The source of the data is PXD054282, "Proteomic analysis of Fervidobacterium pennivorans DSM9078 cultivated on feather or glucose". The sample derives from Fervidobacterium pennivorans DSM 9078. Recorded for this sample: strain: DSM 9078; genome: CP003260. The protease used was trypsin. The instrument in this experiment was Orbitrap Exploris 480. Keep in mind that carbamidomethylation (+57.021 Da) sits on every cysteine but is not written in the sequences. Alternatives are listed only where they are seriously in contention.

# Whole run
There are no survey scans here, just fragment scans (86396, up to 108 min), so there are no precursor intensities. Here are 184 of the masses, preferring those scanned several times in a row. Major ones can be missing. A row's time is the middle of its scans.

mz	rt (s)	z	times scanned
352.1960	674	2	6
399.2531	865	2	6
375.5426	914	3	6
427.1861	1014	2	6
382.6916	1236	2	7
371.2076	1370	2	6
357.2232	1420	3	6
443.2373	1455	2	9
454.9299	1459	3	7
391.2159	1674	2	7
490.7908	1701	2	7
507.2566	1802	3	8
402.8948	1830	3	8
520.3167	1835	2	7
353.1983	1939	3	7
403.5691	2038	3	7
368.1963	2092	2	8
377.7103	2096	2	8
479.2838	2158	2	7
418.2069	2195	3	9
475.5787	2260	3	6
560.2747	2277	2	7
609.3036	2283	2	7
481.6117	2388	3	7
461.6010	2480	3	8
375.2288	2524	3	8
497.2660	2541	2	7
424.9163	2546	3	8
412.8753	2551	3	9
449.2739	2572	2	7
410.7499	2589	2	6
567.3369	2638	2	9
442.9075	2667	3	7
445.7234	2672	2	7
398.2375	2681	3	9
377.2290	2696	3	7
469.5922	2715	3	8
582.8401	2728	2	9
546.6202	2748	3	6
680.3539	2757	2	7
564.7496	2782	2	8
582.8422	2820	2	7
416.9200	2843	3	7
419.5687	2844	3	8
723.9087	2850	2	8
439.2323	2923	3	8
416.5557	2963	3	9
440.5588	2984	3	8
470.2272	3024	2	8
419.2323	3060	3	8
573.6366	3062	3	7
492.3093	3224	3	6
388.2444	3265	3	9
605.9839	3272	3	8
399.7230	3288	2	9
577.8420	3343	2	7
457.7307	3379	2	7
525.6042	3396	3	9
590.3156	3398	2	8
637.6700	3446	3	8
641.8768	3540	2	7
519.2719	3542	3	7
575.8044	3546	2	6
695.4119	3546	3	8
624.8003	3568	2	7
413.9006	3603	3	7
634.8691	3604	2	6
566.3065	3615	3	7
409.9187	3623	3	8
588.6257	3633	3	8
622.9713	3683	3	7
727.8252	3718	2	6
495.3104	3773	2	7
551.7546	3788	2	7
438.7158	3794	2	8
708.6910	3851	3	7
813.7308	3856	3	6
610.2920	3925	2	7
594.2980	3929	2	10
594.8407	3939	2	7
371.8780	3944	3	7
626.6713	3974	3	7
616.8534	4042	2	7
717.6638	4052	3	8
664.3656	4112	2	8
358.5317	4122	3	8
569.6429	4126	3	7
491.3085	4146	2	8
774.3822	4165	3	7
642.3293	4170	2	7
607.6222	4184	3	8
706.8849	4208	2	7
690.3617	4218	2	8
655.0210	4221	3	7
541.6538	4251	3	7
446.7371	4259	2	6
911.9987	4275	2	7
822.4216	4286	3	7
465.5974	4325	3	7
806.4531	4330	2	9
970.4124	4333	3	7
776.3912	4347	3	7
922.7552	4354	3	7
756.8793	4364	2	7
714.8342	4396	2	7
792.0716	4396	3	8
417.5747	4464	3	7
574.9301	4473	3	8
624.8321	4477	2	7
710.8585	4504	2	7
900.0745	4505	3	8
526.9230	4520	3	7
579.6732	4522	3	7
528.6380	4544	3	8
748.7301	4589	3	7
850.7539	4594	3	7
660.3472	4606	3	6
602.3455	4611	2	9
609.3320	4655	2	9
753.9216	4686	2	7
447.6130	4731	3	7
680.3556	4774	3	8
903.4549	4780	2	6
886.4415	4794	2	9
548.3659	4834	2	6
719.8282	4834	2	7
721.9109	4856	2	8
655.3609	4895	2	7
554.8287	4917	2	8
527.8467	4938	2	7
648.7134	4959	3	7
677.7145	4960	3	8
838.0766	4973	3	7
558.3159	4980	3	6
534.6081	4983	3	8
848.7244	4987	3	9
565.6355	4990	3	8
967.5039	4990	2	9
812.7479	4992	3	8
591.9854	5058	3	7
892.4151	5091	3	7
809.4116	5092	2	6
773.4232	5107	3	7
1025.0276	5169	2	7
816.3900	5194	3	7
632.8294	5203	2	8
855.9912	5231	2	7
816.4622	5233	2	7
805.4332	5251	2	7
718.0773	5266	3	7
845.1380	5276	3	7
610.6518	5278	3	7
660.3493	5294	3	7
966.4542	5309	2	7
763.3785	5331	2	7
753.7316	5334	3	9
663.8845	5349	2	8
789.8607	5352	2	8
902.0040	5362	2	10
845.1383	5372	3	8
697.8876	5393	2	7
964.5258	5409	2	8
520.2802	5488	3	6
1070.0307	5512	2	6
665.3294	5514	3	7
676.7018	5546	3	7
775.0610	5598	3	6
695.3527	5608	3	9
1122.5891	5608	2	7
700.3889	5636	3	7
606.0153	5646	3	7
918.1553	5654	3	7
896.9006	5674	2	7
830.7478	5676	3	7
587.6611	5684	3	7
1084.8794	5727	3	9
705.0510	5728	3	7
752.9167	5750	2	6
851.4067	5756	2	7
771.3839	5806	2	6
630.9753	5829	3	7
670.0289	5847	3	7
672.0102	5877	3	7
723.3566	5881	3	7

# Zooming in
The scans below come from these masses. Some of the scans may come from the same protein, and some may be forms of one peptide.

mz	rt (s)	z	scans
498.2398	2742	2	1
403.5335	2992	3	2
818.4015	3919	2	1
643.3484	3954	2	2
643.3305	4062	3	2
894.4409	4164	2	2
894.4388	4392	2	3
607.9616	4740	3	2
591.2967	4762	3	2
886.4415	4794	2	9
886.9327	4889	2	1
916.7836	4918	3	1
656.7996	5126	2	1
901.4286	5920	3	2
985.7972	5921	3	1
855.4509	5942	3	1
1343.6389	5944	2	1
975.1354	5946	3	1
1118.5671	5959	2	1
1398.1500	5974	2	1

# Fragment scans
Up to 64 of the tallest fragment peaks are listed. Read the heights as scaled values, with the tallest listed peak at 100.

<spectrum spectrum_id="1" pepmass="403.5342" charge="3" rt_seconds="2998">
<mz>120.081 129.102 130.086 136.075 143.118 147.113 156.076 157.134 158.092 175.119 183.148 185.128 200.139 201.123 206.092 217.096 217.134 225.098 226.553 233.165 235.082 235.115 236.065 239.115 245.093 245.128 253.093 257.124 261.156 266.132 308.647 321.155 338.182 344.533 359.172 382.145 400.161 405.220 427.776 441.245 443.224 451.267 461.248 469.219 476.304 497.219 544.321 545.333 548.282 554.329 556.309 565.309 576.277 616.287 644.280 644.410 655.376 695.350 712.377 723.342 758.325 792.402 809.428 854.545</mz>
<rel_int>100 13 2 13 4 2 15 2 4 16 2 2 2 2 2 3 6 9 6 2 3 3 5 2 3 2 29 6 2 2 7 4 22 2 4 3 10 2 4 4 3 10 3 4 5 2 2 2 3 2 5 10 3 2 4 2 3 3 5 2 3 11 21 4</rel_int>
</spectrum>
Assignment: FDHPFNIYR
Posterior probability: 99%
Annotated peaks:
120.081: imm(F)
136.075: imm(Y)
158.092: y1-NH3
175.119: y1
217.134: int. PF-CO
225.098: int. DH-CO
245.093: b2-H2O
245.128: int. PF
253.093: int. DH
321.155: y2-NH3
338.182: y2
359.172: int. PFN
400.161: b3
405.220: y6 2+
451.267: y3
469.219: a4
497.219: b4
548.282: y4-NH3
565.309: y4
616.287: a5
644.280: b5
695.350: y5-NH3
712.377: y5
758.325: b6
792.402: y6-NH3
809.428: y6

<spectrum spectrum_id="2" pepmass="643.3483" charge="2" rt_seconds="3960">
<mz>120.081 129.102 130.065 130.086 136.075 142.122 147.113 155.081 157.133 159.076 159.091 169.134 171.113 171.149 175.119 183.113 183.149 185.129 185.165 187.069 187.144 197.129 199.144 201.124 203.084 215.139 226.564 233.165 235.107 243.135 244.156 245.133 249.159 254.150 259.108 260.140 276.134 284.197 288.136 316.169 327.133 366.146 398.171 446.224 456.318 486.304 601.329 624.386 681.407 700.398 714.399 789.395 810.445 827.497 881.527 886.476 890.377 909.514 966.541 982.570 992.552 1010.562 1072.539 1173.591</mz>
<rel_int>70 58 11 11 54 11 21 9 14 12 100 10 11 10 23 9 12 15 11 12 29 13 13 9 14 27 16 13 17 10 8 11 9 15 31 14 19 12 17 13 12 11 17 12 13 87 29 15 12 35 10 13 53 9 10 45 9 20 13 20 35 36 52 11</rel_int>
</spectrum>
Assignment: RLSAPVGEVTWA
Posterior probability: 85%
Annotated peaks:
159.091: imm(W)
254.150: int. PVG
276.134: y2
624.386: b6
681.407: b7
810.445: b8
909.514: b9
982.570: a10
992.552: b10-H2O
1010.562: b10

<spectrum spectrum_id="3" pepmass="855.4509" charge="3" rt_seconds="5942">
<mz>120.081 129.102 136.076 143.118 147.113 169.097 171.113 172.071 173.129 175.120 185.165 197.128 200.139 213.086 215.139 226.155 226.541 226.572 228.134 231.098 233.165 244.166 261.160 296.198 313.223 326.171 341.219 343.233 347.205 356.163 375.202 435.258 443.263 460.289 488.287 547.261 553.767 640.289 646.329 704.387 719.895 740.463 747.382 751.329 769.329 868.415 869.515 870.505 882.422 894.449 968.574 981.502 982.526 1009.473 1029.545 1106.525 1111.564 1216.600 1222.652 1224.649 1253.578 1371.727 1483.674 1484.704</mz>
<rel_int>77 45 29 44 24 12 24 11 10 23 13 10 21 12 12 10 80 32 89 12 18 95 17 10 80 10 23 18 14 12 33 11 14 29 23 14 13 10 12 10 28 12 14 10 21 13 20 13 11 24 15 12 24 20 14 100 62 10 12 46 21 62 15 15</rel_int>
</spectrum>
Assignment: SLKQIGIEVITEFPDFTVWADR
Posterior probability: 99%
Annotated peaks:
120.081: imm(F)
173.129: a2
175.120: y1
435.258: b8 2+
547.261: y4
553.767: y9 2+
646.329: y5
740.463: b7
747.382: y6
869.515: b8
894.449: y7
968.574: b9
1009.473: y8
1106.525: y9
1253.578: y10
1483.674: y12

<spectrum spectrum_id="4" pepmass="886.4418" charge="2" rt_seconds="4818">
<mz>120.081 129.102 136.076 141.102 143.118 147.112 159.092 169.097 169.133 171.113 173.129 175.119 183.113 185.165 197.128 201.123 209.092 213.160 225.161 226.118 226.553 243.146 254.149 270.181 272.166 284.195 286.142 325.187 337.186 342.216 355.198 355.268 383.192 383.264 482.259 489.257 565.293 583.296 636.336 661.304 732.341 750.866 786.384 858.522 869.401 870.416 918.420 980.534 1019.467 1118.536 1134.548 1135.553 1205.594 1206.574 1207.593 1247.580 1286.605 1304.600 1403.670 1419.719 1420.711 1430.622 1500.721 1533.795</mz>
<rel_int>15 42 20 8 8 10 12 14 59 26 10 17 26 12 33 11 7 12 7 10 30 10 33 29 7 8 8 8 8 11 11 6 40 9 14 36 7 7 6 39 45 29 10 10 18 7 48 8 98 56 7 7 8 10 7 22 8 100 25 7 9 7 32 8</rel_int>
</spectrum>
Assignment: LSAPVGEVTWAGDWQR
Posterior probability: 99%
Annotated peaks:
141.102: int. AP-CO
159.092: imm(W)
169.097: int. AP
169.133: int. PV-CO
173.129: a2
175.119: y1
183.113: b2-H2O
197.128: int. PV
201.123: b2
254.149: b3-H2O
286.142: int. VGE
325.187: int. APVG
355.198: int. SAPV
383.192: int. PVGE
482.259: int. PVGEV
489.257: y3
636.336: b7-H2O
661.304: y5
732.341: y6
750.866: y13 2+
786.384: y14 2+
918.420: y7
1019.467: y8
1118.536: y9
1247.580: y10
1304.600: y11
1403.670: y12
1500.721: y13
Likely co-fragmented peptide: VAVLVSSGM[Oxidation]GGFLTLAEQNEVMKEK/3 at m/z 885.12, with y1 147.112, b2 171.113, b3 270.181, b4 383.264, y9 1134.548, y12 1419.719

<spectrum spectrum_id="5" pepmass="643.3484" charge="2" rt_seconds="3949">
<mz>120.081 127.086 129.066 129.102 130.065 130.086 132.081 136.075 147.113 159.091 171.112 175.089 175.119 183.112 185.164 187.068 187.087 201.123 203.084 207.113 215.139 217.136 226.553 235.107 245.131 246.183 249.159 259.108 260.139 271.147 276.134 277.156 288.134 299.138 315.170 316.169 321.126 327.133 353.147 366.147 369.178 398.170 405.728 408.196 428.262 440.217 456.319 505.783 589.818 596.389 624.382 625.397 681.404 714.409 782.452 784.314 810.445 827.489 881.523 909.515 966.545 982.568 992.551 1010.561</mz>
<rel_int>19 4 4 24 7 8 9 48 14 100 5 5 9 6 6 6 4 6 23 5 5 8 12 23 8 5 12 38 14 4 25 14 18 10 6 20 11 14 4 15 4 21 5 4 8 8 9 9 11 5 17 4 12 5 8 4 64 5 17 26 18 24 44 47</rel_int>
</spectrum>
Same precursor as scan 2 and at about the same time. Recurring here: that scan's b6, b7, b8, b9, b10 and y2.
Assignment: RLSAPVGEVTWA
Posterior probability: 99%
Annotated peaks:
159.091: imm(W)
276.134: y2
405.728: b8 2+
428.262: b4
505.783: b10 2+
589.818: b11-H2O 2+
596.389: a6
624.382: b6
681.404: b7
782.452: a8
810.445: b8
881.523: a9
909.515: b9
982.568: a10
992.551: b10-H2O
1010.561: b10

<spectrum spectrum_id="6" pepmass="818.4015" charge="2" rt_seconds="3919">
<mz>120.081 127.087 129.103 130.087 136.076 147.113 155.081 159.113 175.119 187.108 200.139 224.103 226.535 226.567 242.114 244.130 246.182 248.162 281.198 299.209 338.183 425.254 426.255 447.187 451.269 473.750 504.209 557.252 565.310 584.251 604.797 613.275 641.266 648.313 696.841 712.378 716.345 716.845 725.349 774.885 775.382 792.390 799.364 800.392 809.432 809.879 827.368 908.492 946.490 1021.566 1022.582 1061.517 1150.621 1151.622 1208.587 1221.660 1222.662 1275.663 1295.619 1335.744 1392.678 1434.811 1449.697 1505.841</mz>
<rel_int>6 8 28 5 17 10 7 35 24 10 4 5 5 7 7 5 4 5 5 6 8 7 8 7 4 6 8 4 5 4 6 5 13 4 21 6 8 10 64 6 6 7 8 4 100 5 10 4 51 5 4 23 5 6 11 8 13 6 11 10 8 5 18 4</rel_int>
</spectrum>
Relative to scan 1, the neutral mass is about 427.21 Da heavier. Shared peaks include that scan's y1, y2, y3, y4, y5 and y6. Moved by the same mass: that scan's b3 to 827.368 (b8 here).
Assignment: SVGPSFDHPFNIYR
Posterior probability: 99%
Annotated peaks:
120.081: imm(F)
127.087: int. GP-CO
136.076: imm(Y)
155.081: int. GP
159.113: a2
175.119: y1
187.108: b2
224.103: int. GPS-H2O
242.114: int. GPS
244.130: b3
338.183: y2
447.187: int. PSFD
451.269: y3
473.750: y7 2+
565.310: y4
584.251: int. PSFDH
604.797: y9 2+
648.313: y10 2+
696.841: y11 2+
712.378: y5
716.345: y12-H2O 2+
716.845: y12-H2O 2+ isotope
725.349: y12 2+
774.885: y13 2+
775.382: y13 2+ isotope
809.432: y6
827.368: b8
946.490: y7
1061.517: y8
1208.587: y9
1295.619: y10
1392.678: y11
1449.697: y12

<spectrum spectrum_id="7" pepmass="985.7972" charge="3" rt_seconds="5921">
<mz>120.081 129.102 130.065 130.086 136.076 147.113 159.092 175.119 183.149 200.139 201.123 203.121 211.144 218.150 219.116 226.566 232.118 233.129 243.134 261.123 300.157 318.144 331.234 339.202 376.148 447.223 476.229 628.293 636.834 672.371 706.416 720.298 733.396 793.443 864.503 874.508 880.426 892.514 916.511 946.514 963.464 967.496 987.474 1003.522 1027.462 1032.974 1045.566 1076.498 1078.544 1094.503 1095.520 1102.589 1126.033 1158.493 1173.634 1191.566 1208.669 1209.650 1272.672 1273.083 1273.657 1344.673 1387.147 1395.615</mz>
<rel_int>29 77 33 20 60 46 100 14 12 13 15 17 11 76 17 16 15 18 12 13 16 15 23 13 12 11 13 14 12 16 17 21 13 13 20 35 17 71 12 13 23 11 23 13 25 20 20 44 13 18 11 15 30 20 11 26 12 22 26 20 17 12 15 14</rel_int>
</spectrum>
Assignment: KLSYTISVPYGWTDWMM[Oxidation]M[Oxidation]CELIAK
Posterior probability: 85%
Annotated peaks:
129.102: y1-H2O
130.086: y1-NH3
136.076: imm(Y)
147.113: y1
159.092: imm(W)
200.139: y2-H2O
201.123: y2-NH3
218.150: y2
318.144: int. PYG
331.234: y3
447.223: int. SVPY
706.416: b6
720.298: int. PYGWTD
733.396: y6
793.443: b7
874.508: b8-H2O
880.426: y7
892.514: b8
963.464: y8-CH4SO
1027.462: y8
1094.503: y9-CH4SO
1158.493: y9
1209.650: b11
1395.615: y11-CH4SO

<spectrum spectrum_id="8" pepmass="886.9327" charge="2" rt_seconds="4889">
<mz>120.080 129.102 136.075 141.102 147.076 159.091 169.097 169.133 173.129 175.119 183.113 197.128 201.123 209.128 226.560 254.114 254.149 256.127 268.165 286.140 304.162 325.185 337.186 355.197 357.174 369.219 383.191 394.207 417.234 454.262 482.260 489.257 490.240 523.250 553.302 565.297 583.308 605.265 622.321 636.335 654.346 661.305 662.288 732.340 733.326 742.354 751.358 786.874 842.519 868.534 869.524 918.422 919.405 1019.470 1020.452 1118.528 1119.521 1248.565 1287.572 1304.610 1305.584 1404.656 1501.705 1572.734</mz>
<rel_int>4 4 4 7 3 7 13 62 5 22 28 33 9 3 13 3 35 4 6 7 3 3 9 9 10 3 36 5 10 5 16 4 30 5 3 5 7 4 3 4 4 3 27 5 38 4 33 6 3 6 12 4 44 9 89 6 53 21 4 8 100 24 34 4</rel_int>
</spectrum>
Assignment: LSAPVGEVTWAGDWER
Posterior probability: 99%
Annotated peaks:
141.102: int. AP-CO
159.091: imm(W)
169.097: int. AP
169.133: int. PV-CO
173.129: a2
175.119: y1
183.113: b2-H2O
197.128: int. PV
201.123: b2
254.149: b3-H2O
256.127: int. SAP
268.165: int. APV
286.140: int. VGE
304.162: y2
325.185: int. APVG
355.197: int. SAPV
383.191: int. PVGE
482.260: int. PVGEV
490.240: y3
583.308: int. PVGEVT
605.265: y4
636.335: b7-H2O
654.346: b7
662.288: y5
733.326: y6
742.354: y13-H2O 2+
751.358: y13 2+
786.874: y14 2+
919.405: y7
1020.452: y8
1119.521: y9
1248.565: y10
1287.572: y11-H2O
1305.584: y11
1404.656: y12
1501.705: y13
1572.734: y14

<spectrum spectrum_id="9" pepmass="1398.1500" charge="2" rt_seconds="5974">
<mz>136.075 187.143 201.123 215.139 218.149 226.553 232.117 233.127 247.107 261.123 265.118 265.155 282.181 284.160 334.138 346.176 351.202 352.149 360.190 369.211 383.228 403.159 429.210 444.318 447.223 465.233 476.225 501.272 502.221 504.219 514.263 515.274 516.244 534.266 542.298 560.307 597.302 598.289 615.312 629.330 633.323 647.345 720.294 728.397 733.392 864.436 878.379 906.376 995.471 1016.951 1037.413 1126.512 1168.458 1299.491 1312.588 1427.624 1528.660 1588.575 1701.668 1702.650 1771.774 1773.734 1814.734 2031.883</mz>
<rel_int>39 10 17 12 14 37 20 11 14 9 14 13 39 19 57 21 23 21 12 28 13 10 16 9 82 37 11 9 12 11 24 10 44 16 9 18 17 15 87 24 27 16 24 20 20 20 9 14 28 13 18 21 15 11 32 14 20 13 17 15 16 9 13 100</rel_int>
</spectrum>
Assignment: LSYTISVPYGWTDWMMMCELIAK
Posterior probability: 99%
Annotated peaks:
136.075: imm(Y)
201.123: b2
218.149: y2
284.160: int. SVP
334.138: int. SYT-H2O
346.176: b3-H2O
352.149: int. SYT
360.190: int. VPY
403.159: int. WTD
444.318: y4
447.223: b4-H2O
465.233: b4
516.244: int. CELI
560.307: b5-H2O
647.345: b6-H2O
720.294: int. PYGWTD
733.392: y6
864.436: y7
995.471: y8
1126.512: y9
1312.588: y10
1427.624: y11
1528.660: y12
1771.774: y14
2031.883: y16

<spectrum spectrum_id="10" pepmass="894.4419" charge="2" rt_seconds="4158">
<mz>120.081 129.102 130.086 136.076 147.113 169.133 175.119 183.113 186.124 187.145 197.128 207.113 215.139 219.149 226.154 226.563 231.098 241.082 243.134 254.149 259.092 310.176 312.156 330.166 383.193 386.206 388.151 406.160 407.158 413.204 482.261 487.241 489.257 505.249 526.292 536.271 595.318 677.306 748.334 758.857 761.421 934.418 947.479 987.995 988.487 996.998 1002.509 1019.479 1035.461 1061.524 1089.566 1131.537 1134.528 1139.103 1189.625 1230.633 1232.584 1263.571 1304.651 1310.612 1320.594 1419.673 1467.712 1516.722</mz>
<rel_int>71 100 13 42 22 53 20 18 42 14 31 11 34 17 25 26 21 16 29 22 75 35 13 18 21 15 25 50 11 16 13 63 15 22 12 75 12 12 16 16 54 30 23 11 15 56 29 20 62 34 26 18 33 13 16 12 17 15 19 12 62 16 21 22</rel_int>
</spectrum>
Compared with scan 4, this peptide measures about 16.00 Da heavier. Recurring here: scan 4's y1. Shifted by that mass: scan 4's y3 to 505.249, y5 to 677.306, y6 to 748.334, y7 to 934.418, y8 to 1035.461.
Assignment: LSAPVGEVTWAGDW[Oxidation]QR
Posterior probability: 70%
Annotated peaks:
175.119: y1
183.113: b2-H2O
254.149: b3-H2O
312.156: int. EVT-H2O
330.166: int. EVT
383.193: int. PVGE
482.261: int. PVGEV
487.241: y3-H2O
505.249: y3
677.306: y5
748.334: y6
758.857: y13 2+
934.418: y7
1035.461: y8
1134.528: y9
1263.571: y10
1320.594: y11
1419.673: y12
1467.712: b14-H2O
1516.722: y13

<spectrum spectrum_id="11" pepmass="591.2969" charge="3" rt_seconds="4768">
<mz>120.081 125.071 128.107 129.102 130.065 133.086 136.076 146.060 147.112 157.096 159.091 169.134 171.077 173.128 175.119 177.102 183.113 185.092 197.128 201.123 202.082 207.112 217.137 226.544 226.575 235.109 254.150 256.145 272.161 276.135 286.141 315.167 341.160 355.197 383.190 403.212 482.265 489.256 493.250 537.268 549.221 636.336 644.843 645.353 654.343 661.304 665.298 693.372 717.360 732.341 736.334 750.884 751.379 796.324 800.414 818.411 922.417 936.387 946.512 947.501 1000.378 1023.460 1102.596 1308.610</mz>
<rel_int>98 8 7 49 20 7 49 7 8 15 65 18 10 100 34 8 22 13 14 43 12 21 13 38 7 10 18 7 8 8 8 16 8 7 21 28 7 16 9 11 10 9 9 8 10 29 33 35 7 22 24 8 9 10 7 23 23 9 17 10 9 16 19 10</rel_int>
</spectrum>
The same neutral mass as scan 4, at another charge. The peaks in common include scan 4's b2, y1, y3, y5 and y6.
Assignment: LSAPVGEVTWAGDWQR
Posterior probability: 90%
Annotated peaks:
159.091: imm(W)
173.128: a2
175.119: y1
183.113: b2-H2O
201.123: b2
254.150: b3-H2O
272.161: b3
286.141: int. VGE
355.197: int. SAPV
383.190: int. PVGE
489.256: y3
636.336: b7-H2O
654.343: b7
661.304: y5
732.341: y6

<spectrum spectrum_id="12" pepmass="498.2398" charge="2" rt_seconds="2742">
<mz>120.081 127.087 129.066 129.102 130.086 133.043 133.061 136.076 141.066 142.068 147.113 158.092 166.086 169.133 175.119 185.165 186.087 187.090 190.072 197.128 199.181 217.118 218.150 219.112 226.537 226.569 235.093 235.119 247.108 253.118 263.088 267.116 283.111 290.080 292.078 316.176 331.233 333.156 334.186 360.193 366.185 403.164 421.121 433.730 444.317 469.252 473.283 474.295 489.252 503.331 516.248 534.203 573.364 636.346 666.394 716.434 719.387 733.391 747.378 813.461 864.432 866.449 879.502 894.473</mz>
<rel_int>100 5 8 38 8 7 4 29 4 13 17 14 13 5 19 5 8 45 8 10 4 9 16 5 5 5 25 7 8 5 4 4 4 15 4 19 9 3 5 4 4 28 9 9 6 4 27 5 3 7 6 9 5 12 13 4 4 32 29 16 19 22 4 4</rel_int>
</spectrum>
Relative to scan 9, this peptide measures about 1799.82 Da lighter. Shared peaks include scan 9's y2, y4, y6 and y7.
Assignment: MMCELIAK
Posterior probability: 99%
Annotated peaks:
129.102: y1-H2O
130.086: y1-NH3
133.043: imm(C(cam))
147.113: y1
218.150: y2
235.093: a2
263.088: b2
331.233: y3
444.317: y4
573.364: y5
733.391: y6
864.432: y7

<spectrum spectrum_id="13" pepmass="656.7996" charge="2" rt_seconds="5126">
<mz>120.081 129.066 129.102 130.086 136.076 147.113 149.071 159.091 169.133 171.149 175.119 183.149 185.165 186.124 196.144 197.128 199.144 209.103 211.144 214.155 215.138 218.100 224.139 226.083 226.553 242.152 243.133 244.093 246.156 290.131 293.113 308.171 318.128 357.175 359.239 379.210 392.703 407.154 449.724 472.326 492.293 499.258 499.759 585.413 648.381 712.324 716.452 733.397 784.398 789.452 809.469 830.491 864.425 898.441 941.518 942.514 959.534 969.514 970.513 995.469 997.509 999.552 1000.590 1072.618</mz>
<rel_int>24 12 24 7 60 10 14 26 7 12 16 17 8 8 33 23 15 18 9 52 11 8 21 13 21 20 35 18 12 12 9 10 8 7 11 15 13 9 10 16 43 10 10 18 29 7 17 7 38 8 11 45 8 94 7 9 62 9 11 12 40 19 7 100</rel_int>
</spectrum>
Against scan 12, the neutral mass is about 317.12 Da heavier. Recurring here: scan 12's y1, y6 and y7.
Assignment: WMMMCELIAK
Posterior probability: 60%
Annotated peaks:
129.102: y1-H2O
130.086: y1-NH3
147.113: y1
159.091: imm(W)
290.131: a2
318.128: b2
733.397: y6
864.425: y7
995.469: y8

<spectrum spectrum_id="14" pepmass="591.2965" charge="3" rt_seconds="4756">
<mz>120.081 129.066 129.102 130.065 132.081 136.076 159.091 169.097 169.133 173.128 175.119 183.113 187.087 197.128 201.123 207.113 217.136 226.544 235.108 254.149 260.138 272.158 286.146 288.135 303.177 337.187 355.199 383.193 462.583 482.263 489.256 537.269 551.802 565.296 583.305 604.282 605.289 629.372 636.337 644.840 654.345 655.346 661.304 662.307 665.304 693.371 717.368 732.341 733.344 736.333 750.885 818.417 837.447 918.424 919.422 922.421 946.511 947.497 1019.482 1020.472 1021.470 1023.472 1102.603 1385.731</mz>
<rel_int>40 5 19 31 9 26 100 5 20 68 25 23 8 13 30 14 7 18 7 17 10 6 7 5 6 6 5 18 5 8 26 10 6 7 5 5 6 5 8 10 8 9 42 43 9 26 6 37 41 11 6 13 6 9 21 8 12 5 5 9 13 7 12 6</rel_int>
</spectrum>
The same precursor as scan 11 and at about the same time. The peaks in common include scan 11's b2, b3, b7, y1, y3, y5 and y6.
Assignment: LSAPVGEVTWAGDWQR
Posterior probability: 99%
Annotated peaks:
129.066: int. AG
159.091: imm(W)
169.097: int. AP
169.133: int. PV-CO
173.128: a2
175.119: y1
183.113: b2-H2O
197.128: int. PV
201.123: b2
254.149: b3-H2O
260.138: int. TW-CO
272.158: b3
288.135: int. TW
303.177: y2
355.199: int. SAPV
383.193: int. PVGE
482.263: int. PVGEV
489.256: y3
583.305: int. PVGEVT
604.282: y4
636.337: b7-H2O
654.345: b7
661.304: y5
732.341: y6
918.424: y7

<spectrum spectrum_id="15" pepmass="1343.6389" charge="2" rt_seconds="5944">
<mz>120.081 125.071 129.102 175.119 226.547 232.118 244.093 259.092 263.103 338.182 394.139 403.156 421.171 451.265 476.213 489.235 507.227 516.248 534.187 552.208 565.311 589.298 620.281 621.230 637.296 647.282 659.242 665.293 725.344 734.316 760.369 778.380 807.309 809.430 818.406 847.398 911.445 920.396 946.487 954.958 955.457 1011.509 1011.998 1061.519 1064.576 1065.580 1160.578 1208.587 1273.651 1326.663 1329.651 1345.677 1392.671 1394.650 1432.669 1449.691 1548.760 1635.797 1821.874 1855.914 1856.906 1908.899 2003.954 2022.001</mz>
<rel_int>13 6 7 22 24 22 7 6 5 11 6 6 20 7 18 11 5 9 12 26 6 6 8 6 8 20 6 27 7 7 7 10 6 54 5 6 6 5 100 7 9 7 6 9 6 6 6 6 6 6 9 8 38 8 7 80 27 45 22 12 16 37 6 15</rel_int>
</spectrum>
Compared with scan 6, the neutral mass is about 1050.47 Da heavier. The peaks in common include scan 6's y4, y6, y7, y8, y9, y11, y12 and y12 2+.
Assignment: GTFDMIISWSVGPSFDHPFNIYR
Posterior probability: 99%
Annotated peaks:
120.081: imm(F)
175.119: y1
263.103: int. FD
338.182: y2
403.156: b4-H2O
421.171: b4
451.265: y3
507.227: int. FDMI
552.208: b5
565.311: y4
647.282: b6-H2O
665.293: b6
725.344: y12 2+
760.369: b7-H2O
778.380: b7
809.430: y6
818.406: y14 2+
847.398: b8-H2O
911.445: y15 2+
946.487: y7
954.958: y16 2+
955.457: y16 2+ isotope
1011.509: y17 2+
1061.519: y8
1208.587: y9
1392.671: y11
1432.669: y12-NH3
1449.691: y12
1548.760: y13
1635.797: y14
1821.874: y15
1908.899: y16
2003.954: y17-H2O
2022.001: y17

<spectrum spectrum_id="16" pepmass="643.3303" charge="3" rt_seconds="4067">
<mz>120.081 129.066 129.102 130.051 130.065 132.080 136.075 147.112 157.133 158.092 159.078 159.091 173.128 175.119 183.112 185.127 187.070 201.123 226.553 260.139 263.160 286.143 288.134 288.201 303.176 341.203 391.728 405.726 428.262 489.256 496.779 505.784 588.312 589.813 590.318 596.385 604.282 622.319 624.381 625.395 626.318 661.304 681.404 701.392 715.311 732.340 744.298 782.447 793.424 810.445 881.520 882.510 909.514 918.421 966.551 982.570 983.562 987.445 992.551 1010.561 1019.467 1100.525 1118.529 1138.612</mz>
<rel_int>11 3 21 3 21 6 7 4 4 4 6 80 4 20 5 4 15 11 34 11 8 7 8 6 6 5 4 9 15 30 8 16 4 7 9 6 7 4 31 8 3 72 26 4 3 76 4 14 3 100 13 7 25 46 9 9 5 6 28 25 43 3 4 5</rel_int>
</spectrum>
Against scan 4, the neutral mass is about 156.10 Da heavier. Shared peaks include that scan's y1, y3, y5, y6, y7, y8 and y9.
Assignment: RLSAPVGEVTWAGDWQR
Posterior probability: 99%
Annotated peaks:
129.066: int. AG
158.092: y1-NH3
159.078: int. SA
159.091: imm(W)
173.128: int. LS-CO
175.119: y1
183.112: int. LS-H2O
187.070: int. GE
201.123: int. LS
260.139: int. TW-CO
263.160: b5 2+
288.134: int. TW
303.176: y2
341.203: b7 2+
405.726: b8 2+
428.262: b4
489.256: y3
496.779: b10-H2O 2+
505.784: b10 2+
589.813: b11-H2O 2+
590.318: b11-H2O 2+ isotope
596.385: a6
604.282: y4
624.381: b6
661.304: y5
681.404: b7
715.311: y6-NH3
732.340: y6
782.447: a8
793.424: b8-NH3
810.445: b8
881.520: a9
909.514: b9
918.421: y7
982.570: a10
992.551: b10-H2O
1010.561: b10
1019.467: y8
1100.525: y9-H2O
1118.529: y9

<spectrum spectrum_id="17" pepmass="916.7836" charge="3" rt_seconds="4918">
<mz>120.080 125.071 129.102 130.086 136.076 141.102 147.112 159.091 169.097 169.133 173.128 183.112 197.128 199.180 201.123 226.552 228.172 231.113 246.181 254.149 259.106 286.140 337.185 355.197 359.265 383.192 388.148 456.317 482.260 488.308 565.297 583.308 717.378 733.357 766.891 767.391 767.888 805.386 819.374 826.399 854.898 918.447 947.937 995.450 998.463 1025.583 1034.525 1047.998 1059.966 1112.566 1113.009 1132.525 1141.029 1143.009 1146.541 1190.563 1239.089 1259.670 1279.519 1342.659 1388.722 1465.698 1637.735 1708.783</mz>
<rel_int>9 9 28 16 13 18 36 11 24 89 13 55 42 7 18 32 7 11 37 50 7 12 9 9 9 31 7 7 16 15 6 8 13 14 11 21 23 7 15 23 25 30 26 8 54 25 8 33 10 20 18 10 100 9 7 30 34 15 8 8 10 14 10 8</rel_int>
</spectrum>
Against scan 4, this peptide measures about 976.46 Da heavier. Shared peaks include scan 4's b2. Shifted by that mass, divided by the ion's charge: scan 4's y3 to 1465.698 (y11 here), y6 to 1708.783 (y14 here), y13 2+ to 1239.089 (y21 2+ here).
Assignment: LSAPVGEVTWAGDWQRYDNDEIVK
Posterior probability: 99%
Annotated peaks:
129.102: y1-H2O
130.086: y1-NH3
136.076: imm(Y)
141.102: int. AP-CO
147.112: y1
159.091: imm(W)
169.097: int. AP
169.133: int. PV-CO
173.128: a2
183.112: b2-H2O
197.128: int. PV
201.123: b2
228.172: y2-H2O
246.181: y2
254.149: b3-H2O
286.140: int. VGE
355.197: int. SAPV
359.265: y3
383.192: int. PVGE
482.260: int. PVGEV
488.308: y4
583.308: int. PVGEVT
717.378: y6
733.357: y11 2+
819.374: y13 2+
826.399: y21 3+
854.898: y14 2+
947.937: y15 2+
998.463: y16 2+
1047.998: y17 2+
1132.525: y19-NH3 2+
1141.029: y19 2+
1190.563: y20 2+
1239.089: y21 2+
1465.698: y11
1708.783: y14

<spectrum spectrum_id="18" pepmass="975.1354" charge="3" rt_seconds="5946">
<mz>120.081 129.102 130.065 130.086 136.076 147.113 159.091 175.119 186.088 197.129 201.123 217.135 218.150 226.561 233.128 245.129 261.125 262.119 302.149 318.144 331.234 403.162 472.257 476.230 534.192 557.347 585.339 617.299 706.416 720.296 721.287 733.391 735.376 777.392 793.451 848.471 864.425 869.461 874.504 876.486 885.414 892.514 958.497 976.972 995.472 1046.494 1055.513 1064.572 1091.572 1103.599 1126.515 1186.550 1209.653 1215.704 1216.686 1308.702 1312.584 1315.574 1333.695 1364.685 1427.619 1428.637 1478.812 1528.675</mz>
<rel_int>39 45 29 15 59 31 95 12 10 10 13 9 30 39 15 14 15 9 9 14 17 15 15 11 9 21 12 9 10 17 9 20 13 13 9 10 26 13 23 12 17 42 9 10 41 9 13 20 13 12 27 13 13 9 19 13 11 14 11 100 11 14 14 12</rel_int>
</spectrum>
Relative to scan 7, the neutral mass is about 31.99 Da lighter. The peaks in common include scan 7's b6, b7, b8, b11, y1, y2, y3 and y6. Moved by the same mass: scan 7's y8 to 995.472, y9 to 1126.515.
Assignment: KLSYTISVPYGWTDWMMMCELIAK
Posterior probability: 99%
Annotated peaks:
129.102: y1-H2O
130.086: y1-NH3
136.076: imm(Y)
147.113: y1
159.091: imm(W)
197.129: int. VP
201.123: y2-NH3
218.150: y2
233.128: int. PY-CO
261.125: int. PY
318.144: int. PYG
331.234: y3
403.162: int. WTD
706.416: b6
720.296: int. PYGWTD
733.391: y6
793.451: b7
864.425: y7
874.504: b8-H2O
892.514: b8
995.472: y8
1126.515: y9
1209.653: b11
1312.584: y10
1427.619: y11
1528.675: y12

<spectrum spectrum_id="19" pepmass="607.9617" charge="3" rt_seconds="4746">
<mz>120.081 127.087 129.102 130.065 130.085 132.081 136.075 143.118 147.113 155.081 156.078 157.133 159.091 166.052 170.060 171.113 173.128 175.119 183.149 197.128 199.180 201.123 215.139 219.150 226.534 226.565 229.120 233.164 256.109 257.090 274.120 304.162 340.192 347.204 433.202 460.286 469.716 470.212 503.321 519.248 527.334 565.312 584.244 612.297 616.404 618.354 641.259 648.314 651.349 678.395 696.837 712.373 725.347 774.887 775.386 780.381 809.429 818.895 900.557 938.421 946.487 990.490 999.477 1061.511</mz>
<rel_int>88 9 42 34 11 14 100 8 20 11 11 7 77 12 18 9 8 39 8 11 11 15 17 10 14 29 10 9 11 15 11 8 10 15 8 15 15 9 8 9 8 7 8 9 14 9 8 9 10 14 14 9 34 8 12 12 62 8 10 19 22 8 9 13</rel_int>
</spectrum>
Relative to scan 6, the neutral mass is about 186.07 Da heavier. Recurring here: that scan's y5, y6, y7, y8, y10 2+, y11 2+, y12 2+ and y13 2+.
Assignment: WSVGPSFDHPFNIYR
Posterior probability: 99%
Annotated peaks:
120.081: imm(F)
127.087: int. GP-CO
136.075: imm(Y)
155.081: int. GP
159.091: imm(W)
175.119: y1
256.109: b2-H2O
274.120: b2
565.312: y4
584.244: int. PSFDH
648.314: y10 2+
696.837: y11 2+
712.373: y5
725.347: y12 2+
774.887: y13 2+
775.386: y13 2+ isotope
809.429: y6
946.487: y7
1061.511: y8

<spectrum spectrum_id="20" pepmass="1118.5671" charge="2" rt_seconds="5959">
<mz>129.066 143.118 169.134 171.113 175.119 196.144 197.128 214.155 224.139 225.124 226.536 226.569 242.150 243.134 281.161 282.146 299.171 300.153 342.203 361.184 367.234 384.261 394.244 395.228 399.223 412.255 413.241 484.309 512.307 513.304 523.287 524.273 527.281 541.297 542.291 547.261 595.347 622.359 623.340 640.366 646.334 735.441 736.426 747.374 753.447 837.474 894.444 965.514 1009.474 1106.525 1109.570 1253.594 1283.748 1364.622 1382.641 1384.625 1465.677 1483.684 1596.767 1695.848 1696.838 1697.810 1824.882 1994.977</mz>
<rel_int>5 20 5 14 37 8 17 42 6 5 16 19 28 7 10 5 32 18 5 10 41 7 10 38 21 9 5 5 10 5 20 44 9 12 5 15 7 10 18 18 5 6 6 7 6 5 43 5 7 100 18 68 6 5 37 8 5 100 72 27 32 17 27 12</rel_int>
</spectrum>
Relative to scan 3, the neutral mass is about 328.21 Da lighter. The peaks in common include scan 3's y4, y5, y6, y7, y8, y9, y10 and y12. Moved by the same mass: scan 3's b7 to 412.255 (b4 here), b8 to 541.297 (b5 here), b9 to 640.366 (b6 here).
Assignment: QIGIEVITEFPDFTVWADR
Posterior probability: 99%
Annotated peaks:
143.118: int. IG-CO
171.113: int. IG
175.119: y1
214.155: a2
224.139: b2-H2O
225.124: b2-NH3
242.150: b2
243.134: int. IE
281.161: b3-H2O
282.146: b3-NH3
299.171: b3
300.153: int. GIE
342.203: int. IEV
361.184: y3
384.261: a4
394.244: b4-H2O
395.228: b4-NH3
399.223: int. GIEV
412.255: b4
413.241: int. IGIE
513.304: a5
523.287: b5-H2O
524.273: b5-NH3
541.297: b5
547.261: y4
622.359: b6-H2O
623.340: b6-NH3
640.366: b6
646.334: y5
735.441: b7-H2O
736.426: b7-NH3
747.374: y6
753.447: b7
837.474: b8-NH3
894.444: y7
1009.474: y8
1106.525: y9
1109.570: precursor-H2O 2+
1253.594: y10
1364.622: y11-H2O
1382.641: y11
1465.677: y12-H2O
1483.684: y12
1596.767: y13
1695.848: y14
1696.838: y14 isotope
1824.882: y15
1994.977: y17

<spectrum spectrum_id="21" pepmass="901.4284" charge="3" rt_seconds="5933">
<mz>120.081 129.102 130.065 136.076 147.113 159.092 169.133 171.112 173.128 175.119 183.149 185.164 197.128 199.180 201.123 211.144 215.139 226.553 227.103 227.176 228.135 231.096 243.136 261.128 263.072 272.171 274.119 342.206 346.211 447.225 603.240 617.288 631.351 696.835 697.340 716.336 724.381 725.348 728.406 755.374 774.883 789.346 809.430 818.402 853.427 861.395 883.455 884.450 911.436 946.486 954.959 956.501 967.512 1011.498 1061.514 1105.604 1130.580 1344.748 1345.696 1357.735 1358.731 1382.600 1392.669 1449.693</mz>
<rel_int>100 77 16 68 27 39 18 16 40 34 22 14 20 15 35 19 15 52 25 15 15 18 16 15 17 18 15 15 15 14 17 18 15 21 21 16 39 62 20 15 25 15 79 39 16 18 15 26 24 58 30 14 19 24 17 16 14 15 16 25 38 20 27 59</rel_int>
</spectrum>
Compared with scan 15, the neutral mass is about 16.00 Da heavier. Shared peaks include that scan's y8, y11, y12, y12 2+, y14 2+, y15 2+, y16 2+ and y17 2+.
Assignment: GTFDM[Oxidation]IISWSVGPSFDHPFNIYR
Posterior probability: 99%
Annotated peaks:
120.081: imm(F)
136.076: imm(Y)
159.092: imm(W)
173.128: int. IS-CO
175.119: y1
199.180: int. II-CO
201.123: int. IS
227.176: int. II
228.135: int. NI
261.128: int. M[Oxidation]I
263.072: int. DM[Oxidation]
274.119: int. SW
617.288: b6-CH4SO
696.835: y11 2+
697.340: y11 2+ isotope
716.336: y12-H2O 2+
725.348: y12 2+
774.883: y13 2+
809.430: y6
818.402: y14 2+
911.436: y15 2+
946.486: y7
954.959: y16 2+
1011.498: y17 2+
1061.514: y8
1392.669: y11
1449.693: y12

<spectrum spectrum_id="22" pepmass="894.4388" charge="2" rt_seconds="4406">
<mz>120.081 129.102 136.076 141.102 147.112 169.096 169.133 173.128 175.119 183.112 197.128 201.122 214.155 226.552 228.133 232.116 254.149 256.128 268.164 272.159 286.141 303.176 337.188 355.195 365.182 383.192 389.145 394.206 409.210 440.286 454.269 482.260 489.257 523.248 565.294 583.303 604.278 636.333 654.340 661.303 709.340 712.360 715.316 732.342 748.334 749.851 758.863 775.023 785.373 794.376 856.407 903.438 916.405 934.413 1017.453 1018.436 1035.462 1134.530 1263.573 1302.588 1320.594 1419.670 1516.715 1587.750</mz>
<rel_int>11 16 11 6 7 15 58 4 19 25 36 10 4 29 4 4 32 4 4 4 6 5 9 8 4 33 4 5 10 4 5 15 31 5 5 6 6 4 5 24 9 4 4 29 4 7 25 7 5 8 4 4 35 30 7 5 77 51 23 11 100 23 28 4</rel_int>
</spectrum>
Relative to scan 4, the neutral mass is about 15.99 Da heavier. The peaks in common include that scan's b2, y1, y3, y5 and y6. Moved by the same mass: scan 4's y7 to 934.413, y8 to 1035.462, y9 to 1134.530, y10 to 1263.573, y11 to 1320.594.
Assignment: LSAPVGEVTW[Oxidation]AGDWQR
Posterior probability: 75%
Annotated peaks:
141.102: int. AP-CO
169.096: int. AP
169.133: int. PV-CO
173.128: a2
175.119: y1
183.112: b2-H2O
197.128: int. PV
201.122: b2
254.149: b3-H2O
256.128: int. SAP
268.164: int. APV
272.159: b3
286.141: int. VGE
303.176: y2
355.195: int. SAPV
383.192: int. PVGE
482.260: int. PVGEV
489.257: y3
583.303: int. PVGEVT
604.278: y4
636.333: b7-H2O
654.340: b7
661.303: y5
715.316: y6-NH3
732.342: y6
749.851: y13-H2O 2+
758.863: y13 2+
785.373: y14-H2O 2+
794.376: y14 2+
916.405: y7-H2O
934.413: y7
1017.453: y8-H2O
1018.436: y8-NH3
1035.462: y8
1134.530: y9
1263.573: y10
1302.588: y11-H2O
1320.594: y11
1419.670: y12
1516.715: y13
1587.750: y14

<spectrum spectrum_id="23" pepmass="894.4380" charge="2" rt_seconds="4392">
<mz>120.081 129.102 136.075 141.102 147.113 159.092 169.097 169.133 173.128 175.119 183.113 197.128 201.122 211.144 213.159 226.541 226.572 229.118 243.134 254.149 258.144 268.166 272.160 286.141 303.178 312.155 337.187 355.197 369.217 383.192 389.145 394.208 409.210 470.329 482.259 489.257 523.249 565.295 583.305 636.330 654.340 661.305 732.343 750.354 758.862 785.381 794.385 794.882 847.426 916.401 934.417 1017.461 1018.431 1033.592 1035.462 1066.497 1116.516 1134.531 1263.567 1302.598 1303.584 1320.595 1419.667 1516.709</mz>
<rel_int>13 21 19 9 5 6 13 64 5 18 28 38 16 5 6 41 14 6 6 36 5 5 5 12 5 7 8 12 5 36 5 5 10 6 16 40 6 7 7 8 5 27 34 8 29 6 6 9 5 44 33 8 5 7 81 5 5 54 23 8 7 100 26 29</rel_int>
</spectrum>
Against scan 4, the neutral mass is about 15.99 Da heavier. Shared peaks include that scan's b2, y1, y3, y5 and y6. Shifted by that mass: scan 4's y7 to 934.417, y8 to 1035.462, y9 to 1134.531, y10 to 1263.567, y11 to 1320.595.
Assignment: LSAPVGEVTW[Oxidation]AGDWQR
Posterior probability: 90%
Annotated peaks:
141.102: int. AP-CO
159.092: imm(W)
169.097: int. AP
169.133: int. PV-CO
173.128: a2
175.119: y1
183.113: b2-H2O
197.128: int. PV
201.122: b2
229.118: int. EV
254.149: b3-H2O
268.166: int. APV
272.160: b3
286.141: int. VGE
303.178: y2
355.197: int. SAPV
369.217: b4
383.192: int. PVGE
482.259: int. PVGEV
489.257: y3
583.305: int. PVGEVT
636.330: b7-H2O
654.340: b7
661.305: y5
732.343: y6
750.354: y13-NH3 2+
758.862: y13 2+
785.381: y14-H2O 2+
794.385: y14 2+
794.882: y14 2+ isotope
916.401: y7-H2O
934.417: y7
1017.461: y8-H2O
1018.431: y8-NH3
1035.462: y8
1116.516: y9-H2O
1134.531: y9
1263.567: y10
1302.598: y11-H2O
1303.584: y11-NH3
1320.595: y11
1419.667: y12
1516.709: y13

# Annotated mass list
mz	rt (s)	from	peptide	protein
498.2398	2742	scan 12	MMCELIAK	ABC-type dipeptide transport system, periplasmic component (H9UAK6)
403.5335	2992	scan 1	FDHPFNIYR	ABC-type dipeptide transport system, periplasmic component (H9UAK6)
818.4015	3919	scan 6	SVGPSFDHPFNIYR	ABC-type dipeptide transport system, periplasmic component (H9UAK6)
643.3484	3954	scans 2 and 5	RLSAPVGEVTWA	ABC-type dipeptide transport system, periplasmic component (H9UAK6)
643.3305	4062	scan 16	RLSAPVGEVTWAGDWQR	ABC-type dipeptide transport system, periplasmic component (H9UAK6)
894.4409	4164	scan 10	LSAPVGEVTWAGDW[Oxidation]QR (uncertain)	ABC-type dipeptide transport system, periplasmic component (H9UAK6), if the peptide is right
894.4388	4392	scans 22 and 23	LSAPVGEVTW[Oxidation]AGDWQR	ABC-type dipeptide transport system, periplasmic component (H9UAK6)
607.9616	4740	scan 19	WSVGPSFDHPFNIYR	ABC-type dipeptide transport system, periplasmic component (H9UAK6)
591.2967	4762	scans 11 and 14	LSAPVGEVTWAGDWQR	ABC-type dipeptide transport system, periplasmic component (H9UAK6)
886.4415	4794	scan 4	LSAPVGEVTWAGDWQR	ABC-type dipeptide transport system, periplasmic component (H9UAK6)
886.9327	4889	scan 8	LSAPVGEVTWAGDWER	ABC-type dipeptide transport system, periplasmic component (H9UAK6) (or a close relative)
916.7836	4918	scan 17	LSAPVGEVTWAGDWQRYDNDEIVK	ABC-type dipeptide transport system, periplasmic component (H9UAK6)
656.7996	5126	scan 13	WMMMCELIAK (uncertain)	ABC-type dipeptide transport system, periplasmic component (H9UAK6), if the peptide is right
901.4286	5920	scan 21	GTFDM[Oxidation]IISWSVGPSFDHPFNIYR	ABC-type dipeptide transport system, periplasmic component (H9UAK6)
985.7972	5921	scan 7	KLSYTISVPYGWTDWMM[Oxidation]M[Oxidation]CELIAK	ABC-type dipeptide transport system, periplasmic component (H9UAK6)
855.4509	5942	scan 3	SLKQIGIEVITEFPDFTVWADR	ABC-type dipeptide transport system, periplasmic component (H9UAK6)
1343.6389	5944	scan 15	GTFDMIISWSVGPSFDHPFNIYR	ABC-type dipeptide transport system, periplasmic component (H9UAK6)
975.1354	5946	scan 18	KLSYTISVPYGWTDWMMMCELIAK	ABC-type dipeptide transport system, periplasmic component (H9UAK6)
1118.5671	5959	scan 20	QIGIEVITEFPDFTVWADR	ABC-type dipeptide transport system, periplasmic component (H9UAK6)
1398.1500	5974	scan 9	LSYTISVPYGWTDWMMMCELIAK	ABC-type dipeptide transport system, periplasmic component (H9UAK6)

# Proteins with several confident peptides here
- Scans 1, 2, 3, 4, 5, 6, 7, 8, 9, 11, 12, 14, 15, 16, 17, 18, 19, 20, 21 and 23: 14 peptides of ABC-type dipeptide transport system, periplasmic component (Ferpe_0409, H9UAK6). These scans cover residues 390-435, 439-461 and 467-491 of its 604 residues. 1 of the peptides could also come from a close relative. Scans 10, 13 and 22 may belong here too.